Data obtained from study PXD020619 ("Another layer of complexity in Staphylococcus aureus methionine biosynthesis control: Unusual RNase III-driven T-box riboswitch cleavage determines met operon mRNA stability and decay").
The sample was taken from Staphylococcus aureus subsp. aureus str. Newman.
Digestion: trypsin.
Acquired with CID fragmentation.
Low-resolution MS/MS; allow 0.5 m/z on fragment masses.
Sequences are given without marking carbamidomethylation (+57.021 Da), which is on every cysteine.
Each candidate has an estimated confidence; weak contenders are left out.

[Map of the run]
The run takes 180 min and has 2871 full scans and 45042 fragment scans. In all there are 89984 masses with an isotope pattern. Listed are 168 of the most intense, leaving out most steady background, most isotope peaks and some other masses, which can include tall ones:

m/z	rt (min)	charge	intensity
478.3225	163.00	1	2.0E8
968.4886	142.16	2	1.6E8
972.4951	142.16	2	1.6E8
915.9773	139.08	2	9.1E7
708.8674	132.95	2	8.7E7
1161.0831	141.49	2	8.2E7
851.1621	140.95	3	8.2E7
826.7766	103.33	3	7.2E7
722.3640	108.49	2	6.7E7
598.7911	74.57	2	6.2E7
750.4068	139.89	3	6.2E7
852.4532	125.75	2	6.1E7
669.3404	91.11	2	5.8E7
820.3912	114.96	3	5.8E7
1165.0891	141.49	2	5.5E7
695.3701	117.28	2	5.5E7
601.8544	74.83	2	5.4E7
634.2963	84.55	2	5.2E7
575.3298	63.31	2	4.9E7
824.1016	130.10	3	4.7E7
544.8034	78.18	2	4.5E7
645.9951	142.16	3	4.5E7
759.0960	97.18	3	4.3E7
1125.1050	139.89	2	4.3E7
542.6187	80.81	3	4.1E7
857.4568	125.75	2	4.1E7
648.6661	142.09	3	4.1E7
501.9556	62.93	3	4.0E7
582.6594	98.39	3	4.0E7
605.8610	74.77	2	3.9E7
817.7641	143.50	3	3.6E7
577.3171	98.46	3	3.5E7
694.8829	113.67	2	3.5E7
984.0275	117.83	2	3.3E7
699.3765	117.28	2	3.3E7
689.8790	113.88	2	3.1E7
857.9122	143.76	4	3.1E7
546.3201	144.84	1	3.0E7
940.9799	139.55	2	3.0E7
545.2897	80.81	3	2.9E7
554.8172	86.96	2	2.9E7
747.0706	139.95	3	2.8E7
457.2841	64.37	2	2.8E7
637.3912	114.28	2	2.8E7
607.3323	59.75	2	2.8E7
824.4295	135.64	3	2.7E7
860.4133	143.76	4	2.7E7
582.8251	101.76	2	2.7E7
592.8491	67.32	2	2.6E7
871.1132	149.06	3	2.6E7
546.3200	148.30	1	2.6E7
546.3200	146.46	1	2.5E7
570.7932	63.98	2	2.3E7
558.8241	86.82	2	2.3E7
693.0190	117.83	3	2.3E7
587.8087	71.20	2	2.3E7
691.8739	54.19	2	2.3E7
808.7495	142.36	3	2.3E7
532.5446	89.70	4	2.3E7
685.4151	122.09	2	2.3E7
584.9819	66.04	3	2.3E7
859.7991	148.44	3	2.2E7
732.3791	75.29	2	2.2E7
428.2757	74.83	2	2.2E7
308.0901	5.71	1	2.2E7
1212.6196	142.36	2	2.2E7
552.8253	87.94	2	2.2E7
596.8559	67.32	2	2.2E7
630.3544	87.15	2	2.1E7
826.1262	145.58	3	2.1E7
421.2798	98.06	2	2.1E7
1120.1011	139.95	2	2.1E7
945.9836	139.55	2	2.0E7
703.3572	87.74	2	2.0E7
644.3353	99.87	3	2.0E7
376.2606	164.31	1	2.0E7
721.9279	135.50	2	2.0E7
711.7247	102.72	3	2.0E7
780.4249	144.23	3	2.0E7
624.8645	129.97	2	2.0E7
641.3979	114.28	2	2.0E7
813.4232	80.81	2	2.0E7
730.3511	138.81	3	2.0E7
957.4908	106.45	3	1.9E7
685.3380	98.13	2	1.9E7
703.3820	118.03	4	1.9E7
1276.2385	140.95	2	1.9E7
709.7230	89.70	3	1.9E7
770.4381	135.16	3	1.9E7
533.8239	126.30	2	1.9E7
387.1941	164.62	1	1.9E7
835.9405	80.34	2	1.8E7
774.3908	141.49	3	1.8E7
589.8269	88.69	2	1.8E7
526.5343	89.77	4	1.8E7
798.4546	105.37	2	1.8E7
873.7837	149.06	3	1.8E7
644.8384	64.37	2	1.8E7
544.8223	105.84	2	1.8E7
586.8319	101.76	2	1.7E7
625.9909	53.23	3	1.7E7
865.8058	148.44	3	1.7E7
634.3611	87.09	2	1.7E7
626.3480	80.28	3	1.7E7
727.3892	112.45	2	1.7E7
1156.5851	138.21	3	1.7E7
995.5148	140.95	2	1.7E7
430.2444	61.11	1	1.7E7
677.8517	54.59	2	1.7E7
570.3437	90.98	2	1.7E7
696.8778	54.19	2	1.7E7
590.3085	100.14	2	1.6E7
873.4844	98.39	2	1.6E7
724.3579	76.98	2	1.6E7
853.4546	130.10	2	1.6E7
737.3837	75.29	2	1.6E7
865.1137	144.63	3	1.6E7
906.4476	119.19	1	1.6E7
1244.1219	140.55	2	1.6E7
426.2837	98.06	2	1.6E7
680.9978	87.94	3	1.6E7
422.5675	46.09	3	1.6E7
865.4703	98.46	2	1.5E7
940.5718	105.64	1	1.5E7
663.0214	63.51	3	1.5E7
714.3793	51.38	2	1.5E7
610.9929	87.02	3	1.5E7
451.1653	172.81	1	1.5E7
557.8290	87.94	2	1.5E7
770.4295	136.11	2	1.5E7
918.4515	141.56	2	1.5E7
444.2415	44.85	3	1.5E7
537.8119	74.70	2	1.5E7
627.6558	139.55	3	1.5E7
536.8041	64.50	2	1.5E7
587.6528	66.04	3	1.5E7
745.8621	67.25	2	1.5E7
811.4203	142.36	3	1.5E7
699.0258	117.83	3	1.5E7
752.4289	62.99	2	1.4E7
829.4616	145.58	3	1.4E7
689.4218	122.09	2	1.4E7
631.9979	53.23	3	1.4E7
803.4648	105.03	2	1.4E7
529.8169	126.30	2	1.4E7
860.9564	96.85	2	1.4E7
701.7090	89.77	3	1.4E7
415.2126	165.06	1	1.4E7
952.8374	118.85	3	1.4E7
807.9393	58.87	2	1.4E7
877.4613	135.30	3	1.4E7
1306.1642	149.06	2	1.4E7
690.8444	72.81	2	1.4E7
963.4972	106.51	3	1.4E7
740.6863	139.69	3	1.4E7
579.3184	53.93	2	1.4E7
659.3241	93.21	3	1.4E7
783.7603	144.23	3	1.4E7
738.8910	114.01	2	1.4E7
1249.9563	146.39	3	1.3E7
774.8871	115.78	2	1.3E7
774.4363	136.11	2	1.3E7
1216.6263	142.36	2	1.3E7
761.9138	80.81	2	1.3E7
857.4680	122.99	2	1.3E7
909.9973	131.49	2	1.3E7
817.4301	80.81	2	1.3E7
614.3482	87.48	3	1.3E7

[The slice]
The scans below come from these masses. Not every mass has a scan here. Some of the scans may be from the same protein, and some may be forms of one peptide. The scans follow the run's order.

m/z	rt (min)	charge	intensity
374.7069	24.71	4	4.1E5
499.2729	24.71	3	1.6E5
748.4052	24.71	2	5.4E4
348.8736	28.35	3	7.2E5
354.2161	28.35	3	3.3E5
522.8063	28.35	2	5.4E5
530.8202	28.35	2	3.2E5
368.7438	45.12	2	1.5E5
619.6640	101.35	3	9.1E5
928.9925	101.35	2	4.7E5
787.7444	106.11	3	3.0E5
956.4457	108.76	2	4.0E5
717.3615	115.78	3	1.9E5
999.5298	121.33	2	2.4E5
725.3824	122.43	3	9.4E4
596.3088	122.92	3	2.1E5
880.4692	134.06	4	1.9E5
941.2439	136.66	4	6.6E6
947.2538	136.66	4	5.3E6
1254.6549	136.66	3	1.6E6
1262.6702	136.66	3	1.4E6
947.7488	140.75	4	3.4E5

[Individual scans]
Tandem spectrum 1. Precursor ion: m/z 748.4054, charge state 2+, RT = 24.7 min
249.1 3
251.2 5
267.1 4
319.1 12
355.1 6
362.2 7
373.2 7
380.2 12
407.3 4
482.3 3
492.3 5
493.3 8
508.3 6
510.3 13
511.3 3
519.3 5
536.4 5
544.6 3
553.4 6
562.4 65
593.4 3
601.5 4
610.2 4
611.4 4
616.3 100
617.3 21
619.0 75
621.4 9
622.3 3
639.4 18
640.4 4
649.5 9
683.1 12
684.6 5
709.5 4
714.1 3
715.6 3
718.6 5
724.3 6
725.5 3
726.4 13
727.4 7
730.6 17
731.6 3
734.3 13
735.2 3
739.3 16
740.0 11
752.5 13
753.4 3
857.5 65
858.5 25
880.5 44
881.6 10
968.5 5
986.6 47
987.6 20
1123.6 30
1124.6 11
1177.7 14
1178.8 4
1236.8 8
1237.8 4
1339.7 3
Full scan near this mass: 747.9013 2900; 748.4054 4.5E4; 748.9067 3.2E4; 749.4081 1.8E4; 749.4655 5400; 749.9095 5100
Match: MKLHELKPAEGSR
Est. probability: 0.99
Protein: Large ribosomal subunit protein uL15 (rplO, A6QJ73)
Fragment matches: y(3) = 319.1, b(3)-H2O = 355.1, b(3) = 373.2, a(4) = 482.3, b(4)-H2O = 492.3, b(4)-NH3 = 493.3, b(4) = 510.3, b(4) isotope = 511.3, y(5) = 519.3, y(10)^2 = 562.4, y(6) = 616.3, y(6) isotope = 617.3, y(11)^2 = 619.0, b(5)-H2O = 621.4, b(5) = 639.4, b(5) isotope = 640.4, y(12)^2 = 683.1, y(7)-H2O = 726.4, parent-H2O^2 = 739.3, b(6) = 752.5, b(6) isotope = 753.4, y(8) = 857.5, y(8) isotope = 858.5, b(7) = 880.5, b(7) isotope = 881.6, y(9)-H2O = 968.5, y(9) = 986.6, y(9) isotope = 987.6, y(10) = 1123.6, y(10) isotope = 1124.6, b(10) = 1177.7, b(10) isotope = 1178.8, y(11) = 1236.8, y(11) isotope = 1237.8

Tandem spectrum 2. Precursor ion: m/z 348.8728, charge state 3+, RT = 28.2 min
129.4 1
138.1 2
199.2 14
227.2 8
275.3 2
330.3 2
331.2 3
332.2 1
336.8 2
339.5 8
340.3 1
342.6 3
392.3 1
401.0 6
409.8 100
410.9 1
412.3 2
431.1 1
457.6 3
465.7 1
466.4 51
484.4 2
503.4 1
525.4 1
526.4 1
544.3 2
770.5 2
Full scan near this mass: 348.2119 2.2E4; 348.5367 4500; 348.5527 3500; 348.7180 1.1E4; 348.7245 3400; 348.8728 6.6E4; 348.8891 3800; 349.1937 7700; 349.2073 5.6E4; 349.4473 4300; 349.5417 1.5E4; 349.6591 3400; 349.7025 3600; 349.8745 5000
Match: ILGNGSLDKK
Est. probability: 0.90
Protein: Large ribosomal subunit protein uL15 (rplO, A6QJ73)
Fragment matches: a(2) = 199.2, b(2) = 227.2, y(2) = 275.3, y(8)-H2O^2 = 401.0, y(8)^2 = 409.8, y(9)-H2O^2 = 457.6, y(9)^2 = 466.4, b(8) = 770.5

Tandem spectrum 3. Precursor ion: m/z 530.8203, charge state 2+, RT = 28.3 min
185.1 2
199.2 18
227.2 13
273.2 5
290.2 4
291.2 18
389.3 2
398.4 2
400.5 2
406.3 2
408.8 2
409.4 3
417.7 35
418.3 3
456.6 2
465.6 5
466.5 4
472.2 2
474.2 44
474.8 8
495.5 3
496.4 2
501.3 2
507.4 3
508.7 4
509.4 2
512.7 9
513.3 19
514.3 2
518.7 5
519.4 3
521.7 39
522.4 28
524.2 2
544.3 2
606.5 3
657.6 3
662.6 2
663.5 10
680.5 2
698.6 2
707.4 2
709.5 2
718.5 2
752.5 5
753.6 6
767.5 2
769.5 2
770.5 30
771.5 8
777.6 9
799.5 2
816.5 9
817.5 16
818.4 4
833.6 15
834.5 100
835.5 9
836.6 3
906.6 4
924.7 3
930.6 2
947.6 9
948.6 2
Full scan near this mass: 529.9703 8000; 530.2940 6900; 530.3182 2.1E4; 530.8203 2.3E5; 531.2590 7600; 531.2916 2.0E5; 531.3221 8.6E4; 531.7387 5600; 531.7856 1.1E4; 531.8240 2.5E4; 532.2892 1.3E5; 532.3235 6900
Against scan 2, the neutral mass is about 16.03 Da heavier. Recurring here: that scan's b(2) and b(8). Moved by the same mass, divided by the ion's charge: scan 2's y(2) to 291.2, y(8)^2 to 417.7, y(9)^2 to 474.2.
Match: ILGNGSLDK[Label:13C(6)15N(2)]K[Label:13C(6)15N(2)]
Est. probability: 0.99
Protein: Large ribosomal subunit protein uL15 (rplO, A6QJ73)
Fragment matches: a(2) = 199.2, b(2) = 227.2, y(2)-H2O = 273.2, y(2) = 291.2, y(3) = 406.3, y(8)^2 = 417.7, y(9)^2 = 474.2, y(4) = 519.4, parent-H2O^2 = 521.7, y(5) = 606.5, y(6) = 663.5, b(8)-H2O = 752.5, b(8)-NH3 = 753.6, b(8) = 770.5, b(8) isotope = 771.5, y(7) = 777.6, y(8)-H2O = 816.5, y(8)-NH3 = 817.5, y(8)-NH3 isotope = 818.4, y(8) = 834.5, y(8) isotope = 835.5, b(9) = 906.6, y(9) = 947.6, y(9) isotope = 948.6

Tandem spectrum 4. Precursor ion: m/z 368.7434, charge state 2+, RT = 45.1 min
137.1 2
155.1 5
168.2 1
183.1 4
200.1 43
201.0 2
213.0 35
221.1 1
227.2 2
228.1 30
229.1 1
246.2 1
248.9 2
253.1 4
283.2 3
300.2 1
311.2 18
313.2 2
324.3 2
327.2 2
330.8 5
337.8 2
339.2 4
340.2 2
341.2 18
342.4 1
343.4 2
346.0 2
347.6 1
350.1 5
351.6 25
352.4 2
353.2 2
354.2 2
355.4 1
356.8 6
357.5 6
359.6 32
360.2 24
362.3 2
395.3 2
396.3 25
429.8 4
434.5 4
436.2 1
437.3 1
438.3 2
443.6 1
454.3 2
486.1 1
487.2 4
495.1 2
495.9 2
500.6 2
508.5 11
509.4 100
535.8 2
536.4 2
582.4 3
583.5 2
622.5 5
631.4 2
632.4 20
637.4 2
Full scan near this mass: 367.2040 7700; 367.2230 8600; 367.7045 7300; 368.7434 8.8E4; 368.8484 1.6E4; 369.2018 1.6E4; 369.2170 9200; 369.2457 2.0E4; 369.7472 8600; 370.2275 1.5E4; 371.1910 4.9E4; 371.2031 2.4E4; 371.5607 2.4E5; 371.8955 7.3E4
Match: LNAIVAK[Label:13C(6)15N(2)]
Est. probability: 0.60
Protein: UPF0354 protein NWMN_1636 (NWMN_1636, A6QHS6), if the peptide is right
Fragment matches: y(1)-H2O = 137.1, y(1) = 155.1, a(2) = 200.1, b(2) = 228.1, parent-H2O^2 = 359.6, y(5) = 509.4, b(6) = 582.4, b(6) isotope = 583.5

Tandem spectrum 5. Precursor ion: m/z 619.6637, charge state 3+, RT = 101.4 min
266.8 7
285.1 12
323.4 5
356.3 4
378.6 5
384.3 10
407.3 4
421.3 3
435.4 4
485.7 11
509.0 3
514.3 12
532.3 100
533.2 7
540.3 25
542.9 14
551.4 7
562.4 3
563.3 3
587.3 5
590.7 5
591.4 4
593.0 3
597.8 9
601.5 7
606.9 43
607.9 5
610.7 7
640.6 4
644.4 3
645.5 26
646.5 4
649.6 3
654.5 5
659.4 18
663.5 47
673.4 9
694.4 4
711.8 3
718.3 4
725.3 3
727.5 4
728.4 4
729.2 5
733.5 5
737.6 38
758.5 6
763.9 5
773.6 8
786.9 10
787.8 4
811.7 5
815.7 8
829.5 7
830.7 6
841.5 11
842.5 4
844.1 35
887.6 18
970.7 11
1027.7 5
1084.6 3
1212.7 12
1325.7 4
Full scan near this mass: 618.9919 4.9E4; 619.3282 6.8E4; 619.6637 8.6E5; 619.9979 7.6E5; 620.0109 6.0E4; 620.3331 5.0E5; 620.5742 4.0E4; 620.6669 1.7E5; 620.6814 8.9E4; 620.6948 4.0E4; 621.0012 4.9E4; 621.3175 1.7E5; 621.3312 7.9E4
Match: [Delta:H(2)C(2)]-SGGGVRPGFEGGQLPLFR
Est. probability: 0.85
Protein: Large ribosomal subunit protein uL15 (rplO, A6QJ73)
Fragment matches: y(4)^2 = 266.8, b(4) = 285.1, y(5)^2 = 323.4, b(5) = 384.3, b(9)^2 = 421.3, y(3) = 435.4, b(10)^2 = 485.7, y(9)^2 = 509.0, b(11)^2 or y(4)-H2O = 514.3, y(4) = 532.3, y(4) isotope = 533.2, b(6) = 540.3, b(12)^2 = 542.9, b(13)-H2O^2 = 597.8, b(13)^2 = 606.9, y(5) = 645.5, y(5) isotope = 646.5, y(12)^2 = 659.4, b(14)^2 = 663.5, b(8) = 694.4, y(13)^2 = 737.6, y(6) = 773.6, y(14)^2 = 786.9, y(15)^2 = 815.7, b(9) = 841.5, b(9) isotope = 842.5, y(16)^2 = 844.1, y(8) = 887.6, b(10) = 970.7, b(11) = 1027.7, b(12) = 1084.6, b(13) = 1212.7, b(14) = 1325.7

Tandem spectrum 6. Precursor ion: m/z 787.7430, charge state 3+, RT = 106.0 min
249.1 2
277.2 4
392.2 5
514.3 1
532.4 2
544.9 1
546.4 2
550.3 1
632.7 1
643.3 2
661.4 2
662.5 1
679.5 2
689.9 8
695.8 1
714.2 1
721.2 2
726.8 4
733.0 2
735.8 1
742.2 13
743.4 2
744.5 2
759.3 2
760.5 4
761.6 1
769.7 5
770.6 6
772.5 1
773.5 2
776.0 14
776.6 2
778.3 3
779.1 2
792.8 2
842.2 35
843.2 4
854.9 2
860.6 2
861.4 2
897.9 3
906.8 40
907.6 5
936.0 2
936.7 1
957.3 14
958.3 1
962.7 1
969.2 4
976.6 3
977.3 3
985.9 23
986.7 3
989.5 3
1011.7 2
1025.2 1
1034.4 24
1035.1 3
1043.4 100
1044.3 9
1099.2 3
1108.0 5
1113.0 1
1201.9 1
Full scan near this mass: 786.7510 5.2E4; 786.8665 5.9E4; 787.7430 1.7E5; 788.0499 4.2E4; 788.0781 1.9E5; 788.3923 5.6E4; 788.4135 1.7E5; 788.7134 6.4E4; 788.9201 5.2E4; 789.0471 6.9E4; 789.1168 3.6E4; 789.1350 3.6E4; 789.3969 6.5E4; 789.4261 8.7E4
Match: FEDGTEVTPALLVESGVVKNEK
Est. probability: 0.99
Protein: Large ribosomal subunit protein uL15 (rplO, A6QJ73)
Fragment matches: a(2) = 249.1, b(2) = 277.2, b(3) = 392.2, b(6) = 679.5, y(20)-H2O^3 = 689.9, y(14)^2 = 742.2, b(7)-H2O = 760.5, b(7)-H2O isotope = 761.6, y(7) = 773.5, b(7) = 778.3, y(16)^2 = 842.2, y(17)^2 = 906.8, y(18)^2 = 957.3, y(19)^2 = 985.9, y(9) = 989.5, y(20)-H2O^2 or b(20)-H2O^2 = 1034.4, y(20)^2 = 1043.4

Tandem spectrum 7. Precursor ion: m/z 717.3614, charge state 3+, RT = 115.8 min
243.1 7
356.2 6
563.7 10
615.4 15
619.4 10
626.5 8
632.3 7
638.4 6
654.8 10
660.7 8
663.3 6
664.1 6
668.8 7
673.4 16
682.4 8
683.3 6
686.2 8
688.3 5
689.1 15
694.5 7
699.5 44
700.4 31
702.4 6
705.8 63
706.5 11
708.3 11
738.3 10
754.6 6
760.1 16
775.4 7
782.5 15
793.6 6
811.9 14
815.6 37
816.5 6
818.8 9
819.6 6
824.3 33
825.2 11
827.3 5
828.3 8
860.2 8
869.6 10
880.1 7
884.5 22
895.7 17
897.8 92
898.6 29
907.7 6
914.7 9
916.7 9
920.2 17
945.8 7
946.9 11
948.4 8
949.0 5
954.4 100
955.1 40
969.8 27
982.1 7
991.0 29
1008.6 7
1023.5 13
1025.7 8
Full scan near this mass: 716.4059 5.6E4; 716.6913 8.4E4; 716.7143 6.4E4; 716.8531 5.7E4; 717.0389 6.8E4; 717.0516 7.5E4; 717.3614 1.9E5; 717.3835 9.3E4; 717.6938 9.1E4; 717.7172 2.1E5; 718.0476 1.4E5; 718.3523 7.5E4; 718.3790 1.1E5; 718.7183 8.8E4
Match: VLVAMDEFHGIISSYQANR
Est. probability: 0.90
Protein: Uncharacterized protein (NWMN_0711, A0A0H3KF44)
Fragment matches: b(12)^2 = 663.3, y(6) = 738.3, y(14)^2 = 818.8, y(15)^2 = 884.5, y(16)^2 = 920.2, y(17)^2 = 969.8

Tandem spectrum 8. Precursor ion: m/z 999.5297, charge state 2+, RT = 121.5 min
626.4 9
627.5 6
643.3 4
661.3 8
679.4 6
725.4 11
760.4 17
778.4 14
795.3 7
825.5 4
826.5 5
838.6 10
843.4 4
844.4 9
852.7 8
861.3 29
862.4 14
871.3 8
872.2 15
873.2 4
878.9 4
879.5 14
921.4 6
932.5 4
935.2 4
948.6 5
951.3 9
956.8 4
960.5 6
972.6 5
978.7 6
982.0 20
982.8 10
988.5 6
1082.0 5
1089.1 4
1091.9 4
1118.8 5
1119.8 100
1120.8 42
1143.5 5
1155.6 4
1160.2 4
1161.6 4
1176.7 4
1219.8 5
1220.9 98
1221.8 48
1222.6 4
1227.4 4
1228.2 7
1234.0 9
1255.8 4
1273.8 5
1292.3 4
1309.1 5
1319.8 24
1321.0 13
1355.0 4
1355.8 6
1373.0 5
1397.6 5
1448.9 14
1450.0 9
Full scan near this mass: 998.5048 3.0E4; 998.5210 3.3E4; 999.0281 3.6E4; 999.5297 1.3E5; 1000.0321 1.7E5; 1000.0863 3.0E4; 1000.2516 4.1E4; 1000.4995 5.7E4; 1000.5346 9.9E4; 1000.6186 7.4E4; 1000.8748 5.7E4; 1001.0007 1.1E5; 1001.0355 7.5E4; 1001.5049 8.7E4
Relative to scan 6, this peptide measures about 363.16 Da lighter. The peaks in common include scan 6's b(6) and b(7). Shifted by that mass: that scan's y(9) to 626.4 (y(6) here).
Match: FEDGTEVTPALLVESGVVK[Label:13C(6)15N(2)]
Est. probability: 0.99
Protein: Large ribosomal subunit protein uL15 (rplO, A6QJ73)
Fragment matches: y(6) = 626.4, b(6)-H2O = 661.3, b(6) = 679.4, y(7) = 725.4, b(7)-H2O = 760.4, b(7) = 778.4, y(8) = 838.6, b(8)-H2O = 861.3, b(8)-H2O isotope = 862.4, b(8) = 879.5, y(11) = 1119.8, y(11) isotope = 1120.8, y(12) = 1220.9, y(12) isotope = 1221.8, b(12) = 1273.8, y(13) = 1319.8, y(13) isotope = 1321.0, y(14) = 1448.9, y(14) isotope = 1450.0

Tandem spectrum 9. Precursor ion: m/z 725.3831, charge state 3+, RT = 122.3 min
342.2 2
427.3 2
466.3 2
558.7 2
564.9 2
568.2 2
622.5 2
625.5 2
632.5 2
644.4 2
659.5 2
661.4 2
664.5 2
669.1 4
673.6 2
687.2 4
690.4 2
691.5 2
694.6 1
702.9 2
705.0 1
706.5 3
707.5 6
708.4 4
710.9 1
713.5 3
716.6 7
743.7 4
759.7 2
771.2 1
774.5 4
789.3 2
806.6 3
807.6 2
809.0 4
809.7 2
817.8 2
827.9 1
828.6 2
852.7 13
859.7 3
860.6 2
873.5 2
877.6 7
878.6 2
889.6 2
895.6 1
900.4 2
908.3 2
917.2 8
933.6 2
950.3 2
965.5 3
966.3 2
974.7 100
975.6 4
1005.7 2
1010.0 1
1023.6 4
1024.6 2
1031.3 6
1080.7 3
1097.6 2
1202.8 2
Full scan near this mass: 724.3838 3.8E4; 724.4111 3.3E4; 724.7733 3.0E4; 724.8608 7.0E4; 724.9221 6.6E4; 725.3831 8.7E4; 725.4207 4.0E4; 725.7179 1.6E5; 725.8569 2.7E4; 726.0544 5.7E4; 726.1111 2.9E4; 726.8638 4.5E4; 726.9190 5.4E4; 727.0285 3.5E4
Match: LIDESMLEDLKLTEQQIR
Est. probability: 0.99
Protein: UPF0354 protein NWMN_1636 (NWMN_1636, A6QHS6)
Fragment matches: y(12)^2 = 743.7, y(6) = 774.5, y(13)^2 = 809.0, y(14)^2 = 852.7, y(15)^2 = 917.2, y(16)^2 = 974.7, y(17)^2 = 1031.3

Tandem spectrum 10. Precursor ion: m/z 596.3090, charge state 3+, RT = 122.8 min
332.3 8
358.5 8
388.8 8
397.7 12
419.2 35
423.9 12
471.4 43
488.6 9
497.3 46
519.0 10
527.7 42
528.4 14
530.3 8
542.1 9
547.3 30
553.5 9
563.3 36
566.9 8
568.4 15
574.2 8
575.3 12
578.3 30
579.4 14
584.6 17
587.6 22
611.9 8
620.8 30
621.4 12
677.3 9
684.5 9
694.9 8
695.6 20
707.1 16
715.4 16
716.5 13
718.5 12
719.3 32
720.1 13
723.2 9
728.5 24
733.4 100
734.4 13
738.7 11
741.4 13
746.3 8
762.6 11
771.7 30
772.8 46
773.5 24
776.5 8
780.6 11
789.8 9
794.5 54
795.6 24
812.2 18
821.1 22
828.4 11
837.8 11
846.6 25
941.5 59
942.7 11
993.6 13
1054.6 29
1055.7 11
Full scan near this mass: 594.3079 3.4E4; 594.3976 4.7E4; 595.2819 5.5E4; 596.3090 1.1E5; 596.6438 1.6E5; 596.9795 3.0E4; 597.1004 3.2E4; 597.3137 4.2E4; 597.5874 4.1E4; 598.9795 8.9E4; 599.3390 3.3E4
Match: HELLDSVFLWQSGQK
Est. probability: 0.99
Protein: Uncharacterized protein (NWMN_0711, A0A0H3KF44)
Fragment matches: y(3) = 332.3, b(7)-H2O^2 = 388.8, b(7)^2 = 397.7, y(4) = 419.2, y(7)^2 = 423.9, b(8)^2 = 471.4, y(8)^2 = 497.3, b(9)^2 = 527.7, y(5)-NH3 = 530.3, y(5) = 547.3, b(10)-H2O^2 = 611.9, b(10)^2 = 620.8, b(6)-H2O = 677.3, y(6)-H2O = 715.4, b(12)^2 = 728.5, y(6) = 733.4, y(6) isotope = 734.4, b(7)-H2O = 776.5, b(7) = 794.5, b(7) isotope = 795.6, b(14)-H2O^2 = 812.2, b(14)^2 = 821.1, y(7) = 846.6, b(8) = 941.5, b(8) isotope = 942.7, y(8) = 993.6, b(9) = 1054.6, b(9) isotope = 1055.7

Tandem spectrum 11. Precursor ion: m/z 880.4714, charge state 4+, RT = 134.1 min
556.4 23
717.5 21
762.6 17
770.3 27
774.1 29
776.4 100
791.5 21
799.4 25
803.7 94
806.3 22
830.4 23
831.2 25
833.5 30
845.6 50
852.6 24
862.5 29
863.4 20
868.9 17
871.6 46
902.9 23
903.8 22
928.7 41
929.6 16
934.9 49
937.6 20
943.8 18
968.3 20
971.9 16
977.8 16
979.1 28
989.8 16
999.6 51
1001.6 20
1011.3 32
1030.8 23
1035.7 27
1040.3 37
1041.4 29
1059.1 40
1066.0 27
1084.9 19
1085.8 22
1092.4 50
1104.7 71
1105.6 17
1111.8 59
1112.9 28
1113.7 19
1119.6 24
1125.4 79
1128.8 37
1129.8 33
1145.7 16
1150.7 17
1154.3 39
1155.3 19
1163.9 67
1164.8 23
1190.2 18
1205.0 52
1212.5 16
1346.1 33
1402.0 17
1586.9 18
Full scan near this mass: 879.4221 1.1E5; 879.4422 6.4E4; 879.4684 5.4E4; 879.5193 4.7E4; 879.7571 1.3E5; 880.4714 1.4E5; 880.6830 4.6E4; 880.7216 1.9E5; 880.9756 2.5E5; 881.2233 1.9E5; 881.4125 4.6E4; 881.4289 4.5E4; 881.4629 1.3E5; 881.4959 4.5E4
Match: KEYAIVNLDQLNKFEDGTEVTPALLVESGVVK
Est. probability: 0.99
Protein: Large ribosomal subunit protein uL15 (rplO, A6QJ73)
Fragment matches: y(11)^2 = 556.4, y(7) = 717.5, b(21)^3 = 803.7, y(8) = 830.4, b(25)^3 = 934.9, y(9) = 943.8, b(17)^2 = 989.8, b(18)^2 = 1040.3, b(29)^3 = 1059.1, b(19)^2 = 1104.7, y(11) = 1111.8, y(11) isotope = 1112.9, b(20)^2 = 1154.3, b(21)^2 = 1205.0, y(12) = 1212.5, b(25)^2 = 1402.0

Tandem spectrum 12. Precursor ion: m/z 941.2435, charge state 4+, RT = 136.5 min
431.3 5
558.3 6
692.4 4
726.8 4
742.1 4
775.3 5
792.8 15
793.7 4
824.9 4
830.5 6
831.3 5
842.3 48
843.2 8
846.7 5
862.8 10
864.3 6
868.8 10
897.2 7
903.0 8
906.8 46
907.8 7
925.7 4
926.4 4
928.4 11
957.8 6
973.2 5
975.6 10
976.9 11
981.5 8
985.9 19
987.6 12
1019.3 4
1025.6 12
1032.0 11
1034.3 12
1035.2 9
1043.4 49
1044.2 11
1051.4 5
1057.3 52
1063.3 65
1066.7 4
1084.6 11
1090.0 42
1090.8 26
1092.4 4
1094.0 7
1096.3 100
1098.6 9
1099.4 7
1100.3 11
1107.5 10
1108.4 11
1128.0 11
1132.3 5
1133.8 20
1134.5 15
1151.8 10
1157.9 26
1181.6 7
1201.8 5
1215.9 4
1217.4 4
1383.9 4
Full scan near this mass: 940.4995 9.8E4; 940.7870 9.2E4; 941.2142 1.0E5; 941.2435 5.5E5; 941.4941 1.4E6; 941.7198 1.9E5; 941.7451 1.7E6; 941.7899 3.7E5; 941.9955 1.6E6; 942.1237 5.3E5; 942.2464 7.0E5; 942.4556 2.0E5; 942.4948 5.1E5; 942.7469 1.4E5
Against scan 6, this peptide measures about 1400.74 Da heavier. The peaks in common include scan 6's y(14)^2, y(16)^2, y(17)^2, y(19)^2 and y(20)^2.
Match: EYAIVNLDQLNKFEDGTEVTPALLVESGVVKNEK
Est. probability: 0.90
Protein: Large ribosomal subunit protein uL15 (rplO, A6QJ73)
Fragment matches: b(5)-H2O = 558.3, y(14)^2 = 742.1, y(15)^2 = 792.8, y(16)^2 = 842.3, y(24)^3 = 868.8, y(17)^2 = 906.8, y(19)^2 = 985.9, y(20)-H2O^2 = 1034.3, y(20)^2 = 1043.4, y(29)^3 = 1063.3, b(19)^2 = 1090.0, y(30)^3 = 1096.3, y(21)-H2O^2 = 1098.6, y(21)^2 = 1107.5, y(31)^3 = 1133.8, y(11) = 1201.8

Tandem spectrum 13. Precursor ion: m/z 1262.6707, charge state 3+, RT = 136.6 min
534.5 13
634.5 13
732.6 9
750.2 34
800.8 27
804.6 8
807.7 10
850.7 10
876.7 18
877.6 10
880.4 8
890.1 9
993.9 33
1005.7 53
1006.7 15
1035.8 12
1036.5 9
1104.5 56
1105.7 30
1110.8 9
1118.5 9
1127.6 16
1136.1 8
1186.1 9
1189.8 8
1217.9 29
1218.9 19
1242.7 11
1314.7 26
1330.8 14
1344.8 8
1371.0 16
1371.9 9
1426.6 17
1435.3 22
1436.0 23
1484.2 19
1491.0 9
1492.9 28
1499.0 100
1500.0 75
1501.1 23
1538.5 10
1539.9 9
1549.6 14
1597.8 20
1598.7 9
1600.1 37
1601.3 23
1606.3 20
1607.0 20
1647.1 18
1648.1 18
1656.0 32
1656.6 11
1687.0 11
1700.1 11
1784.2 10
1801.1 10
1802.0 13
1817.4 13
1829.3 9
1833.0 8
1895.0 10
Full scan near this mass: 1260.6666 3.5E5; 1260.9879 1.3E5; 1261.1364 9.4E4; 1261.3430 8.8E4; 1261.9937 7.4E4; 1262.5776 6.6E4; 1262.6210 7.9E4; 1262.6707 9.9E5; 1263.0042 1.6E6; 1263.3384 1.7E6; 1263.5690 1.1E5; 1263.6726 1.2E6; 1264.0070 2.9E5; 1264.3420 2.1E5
Match: EYAIVNLDQLNK[Label:13C(6)15N(2)]FEDGTEVTPALLVESGVVK[Label:13C(6)15N(2)]NEK[Label:13C(6)15N(2)]
Est. probability: 0.90
Protein: Large ribosomal subunit protein uL15 (rplO, A6QJ73)
Fragment matches: y(4) = 534.5, y(6) = 732.6, y(14)^2 = 750.2, y(15)^2 = 800.8, y(8) = 876.7, y(8) isotope = 877.6, y(19)^2 = 993.9, y(9) = 1005.7, y(9) isotope = 1006.7, b(18)-H2O^2 = 1035.8, y(11) = 1217.9, y(11) isotope = 1218.9, y(24)^2 = 1314.7, y(12) = 1330.8, y(25)^2 = 1371.0, y(14) = 1499.0, y(14) isotope = 1500.0, y(15) = 1600.1, y(29)^2 = 1606.3, b(15) = 1801.1, b(15) isotope = 1802.0, y(33)^2 = 1829.3

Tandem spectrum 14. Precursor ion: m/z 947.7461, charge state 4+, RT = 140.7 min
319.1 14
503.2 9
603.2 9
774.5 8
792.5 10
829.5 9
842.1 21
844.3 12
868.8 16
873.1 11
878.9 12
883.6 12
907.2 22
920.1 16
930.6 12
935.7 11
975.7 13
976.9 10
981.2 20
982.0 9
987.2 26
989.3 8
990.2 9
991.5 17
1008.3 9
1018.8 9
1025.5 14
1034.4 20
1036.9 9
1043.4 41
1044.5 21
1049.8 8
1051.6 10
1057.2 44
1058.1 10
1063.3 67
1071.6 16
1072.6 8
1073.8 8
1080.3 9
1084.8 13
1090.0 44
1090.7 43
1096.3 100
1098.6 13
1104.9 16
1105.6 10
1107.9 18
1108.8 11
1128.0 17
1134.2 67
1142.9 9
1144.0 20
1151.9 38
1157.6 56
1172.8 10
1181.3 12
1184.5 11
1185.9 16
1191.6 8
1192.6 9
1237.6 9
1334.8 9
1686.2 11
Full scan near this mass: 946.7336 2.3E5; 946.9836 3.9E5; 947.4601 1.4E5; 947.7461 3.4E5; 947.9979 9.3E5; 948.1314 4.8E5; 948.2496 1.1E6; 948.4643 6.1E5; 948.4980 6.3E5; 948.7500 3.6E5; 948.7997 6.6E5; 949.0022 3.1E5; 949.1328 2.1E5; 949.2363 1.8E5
Match: [Delta:H(2)C(2)]-EYAIVNLDQLNKFEDGTEVTPALLVESGVVKNEK
Est. probability: 0.35
Protein: Large ribosomal subunit protein uL15 (rplO, A6QJ73), if the peptide is right
Fragment matches: b(2) = 319.1, b(4) = 503.2, y(15)^2 = 792.5, b(7) = 829.5, y(16)^2 = 842.1, y(24)^3 = 868.8, b(17)^2 or y(9) = 989.3, y(20)^2 = 1043.4, y(29)^3 = 1063.3, y(10)-NH3 = 1071.6, y(30)-H2O^3 = 1090.0, y(30)^3 = 1096.3, y(21)-H2O^2 = 1098.6, y(21)^2 = 1107.9, y(32)^3 = 1157.6, y(22)^2 = 1181.3, b(22)^2 = 1237.6

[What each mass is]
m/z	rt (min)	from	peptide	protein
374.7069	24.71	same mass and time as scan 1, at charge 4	MKLHELKPAEGSR	rplO
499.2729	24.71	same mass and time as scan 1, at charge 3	MKLHELKPAEGSR	rplO
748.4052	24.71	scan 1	MKLHELKPAEGSR	rplO
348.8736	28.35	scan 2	ILGNGSLDKK	rplO
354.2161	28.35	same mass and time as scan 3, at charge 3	ILGNGSLDK[Label:13C(6)15N(2)]K[Label:13C(6)15N(2)]	rplO
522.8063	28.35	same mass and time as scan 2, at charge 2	ILGNGSLDKK	rplO
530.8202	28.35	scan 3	ILGNGSLDK[Label:13C(6)15N(2)]K[Label:13C(6)15N(2)]	rplO
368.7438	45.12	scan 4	LNAIVAK[Label:13C(6)15N(2)] (uncertain)	NWMN_1636, if the peptide is right
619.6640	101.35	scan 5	[Delta:H(2)C(2)]-SGGGVRPGFEGGQLPLFR	rplO
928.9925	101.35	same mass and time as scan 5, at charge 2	[Delta:H(2)C(2)]-SGGGVRPGFEGGQLPLFR	rplO
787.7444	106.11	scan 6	FEDGTEVTPALLVESGVVKNEK	rplO
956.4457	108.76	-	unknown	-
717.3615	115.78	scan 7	VLVAMDEFHGIISSYQANR	Uncharacterized protein (A0A0H3KF44)
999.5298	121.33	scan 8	FEDGTEVTPALLVESGVVK[Label:13C(6)15N(2)]	rplO
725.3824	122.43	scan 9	LIDESMLEDLKLTEQQIR	NWMN_1636
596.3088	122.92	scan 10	HELLDSVFLWQSGQK	Uncharacterized protein (A0A0H3KF44)
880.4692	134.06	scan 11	KEYAIVNLDQLNKFEDGTEVTPALLVESGVVK	rplO
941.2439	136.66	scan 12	EYAIVNLDQLNKFEDGTEVTPALLVESGVVKNEK	rplO
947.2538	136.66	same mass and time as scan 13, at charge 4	EYAIVNLDQLNK[Label:13C(6)15N(2)]FEDGTEVTPALLVESGVVK[Label:13C(6)15N(2)]NEK[Label:13C(6)15N(2)]	rplO
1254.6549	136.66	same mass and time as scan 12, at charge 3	EYAIVNLDQLNKFEDGTEVTPALLVESGVVKNEK	rplO
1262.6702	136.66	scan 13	EYAIVNLDQLNK[Label:13C(6)15N(2)]FEDGTEVTPALLVESGVVK[Label:13C(6)15N(2)]NEK[Label:13C(6)15N(2)]	rplO
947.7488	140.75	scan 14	[Delta:H(2)C(2)]-EYAIVNLDQLNKFEDGTEVTPALLVESGVVKNEK (only a guess)	rplO, if the peptide is right

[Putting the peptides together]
- Scans 1, 2, 3, 5, 6, 8, 11, 12 and 13: 7 peptides of Large ribosomal subunit protein uL15 (rplO, A6QJ73). These scans cover residues 1-13, 42-59, 72-106 and 111-120 of its 146 residues. Scan 14 may belong here too.
- Scans 7 and 10: 2 peptides of Uncharacterized protein (NWMN_0711, A0A0H3KF44). These scans cover residues 3-21 and 46-60 of its 374 residues.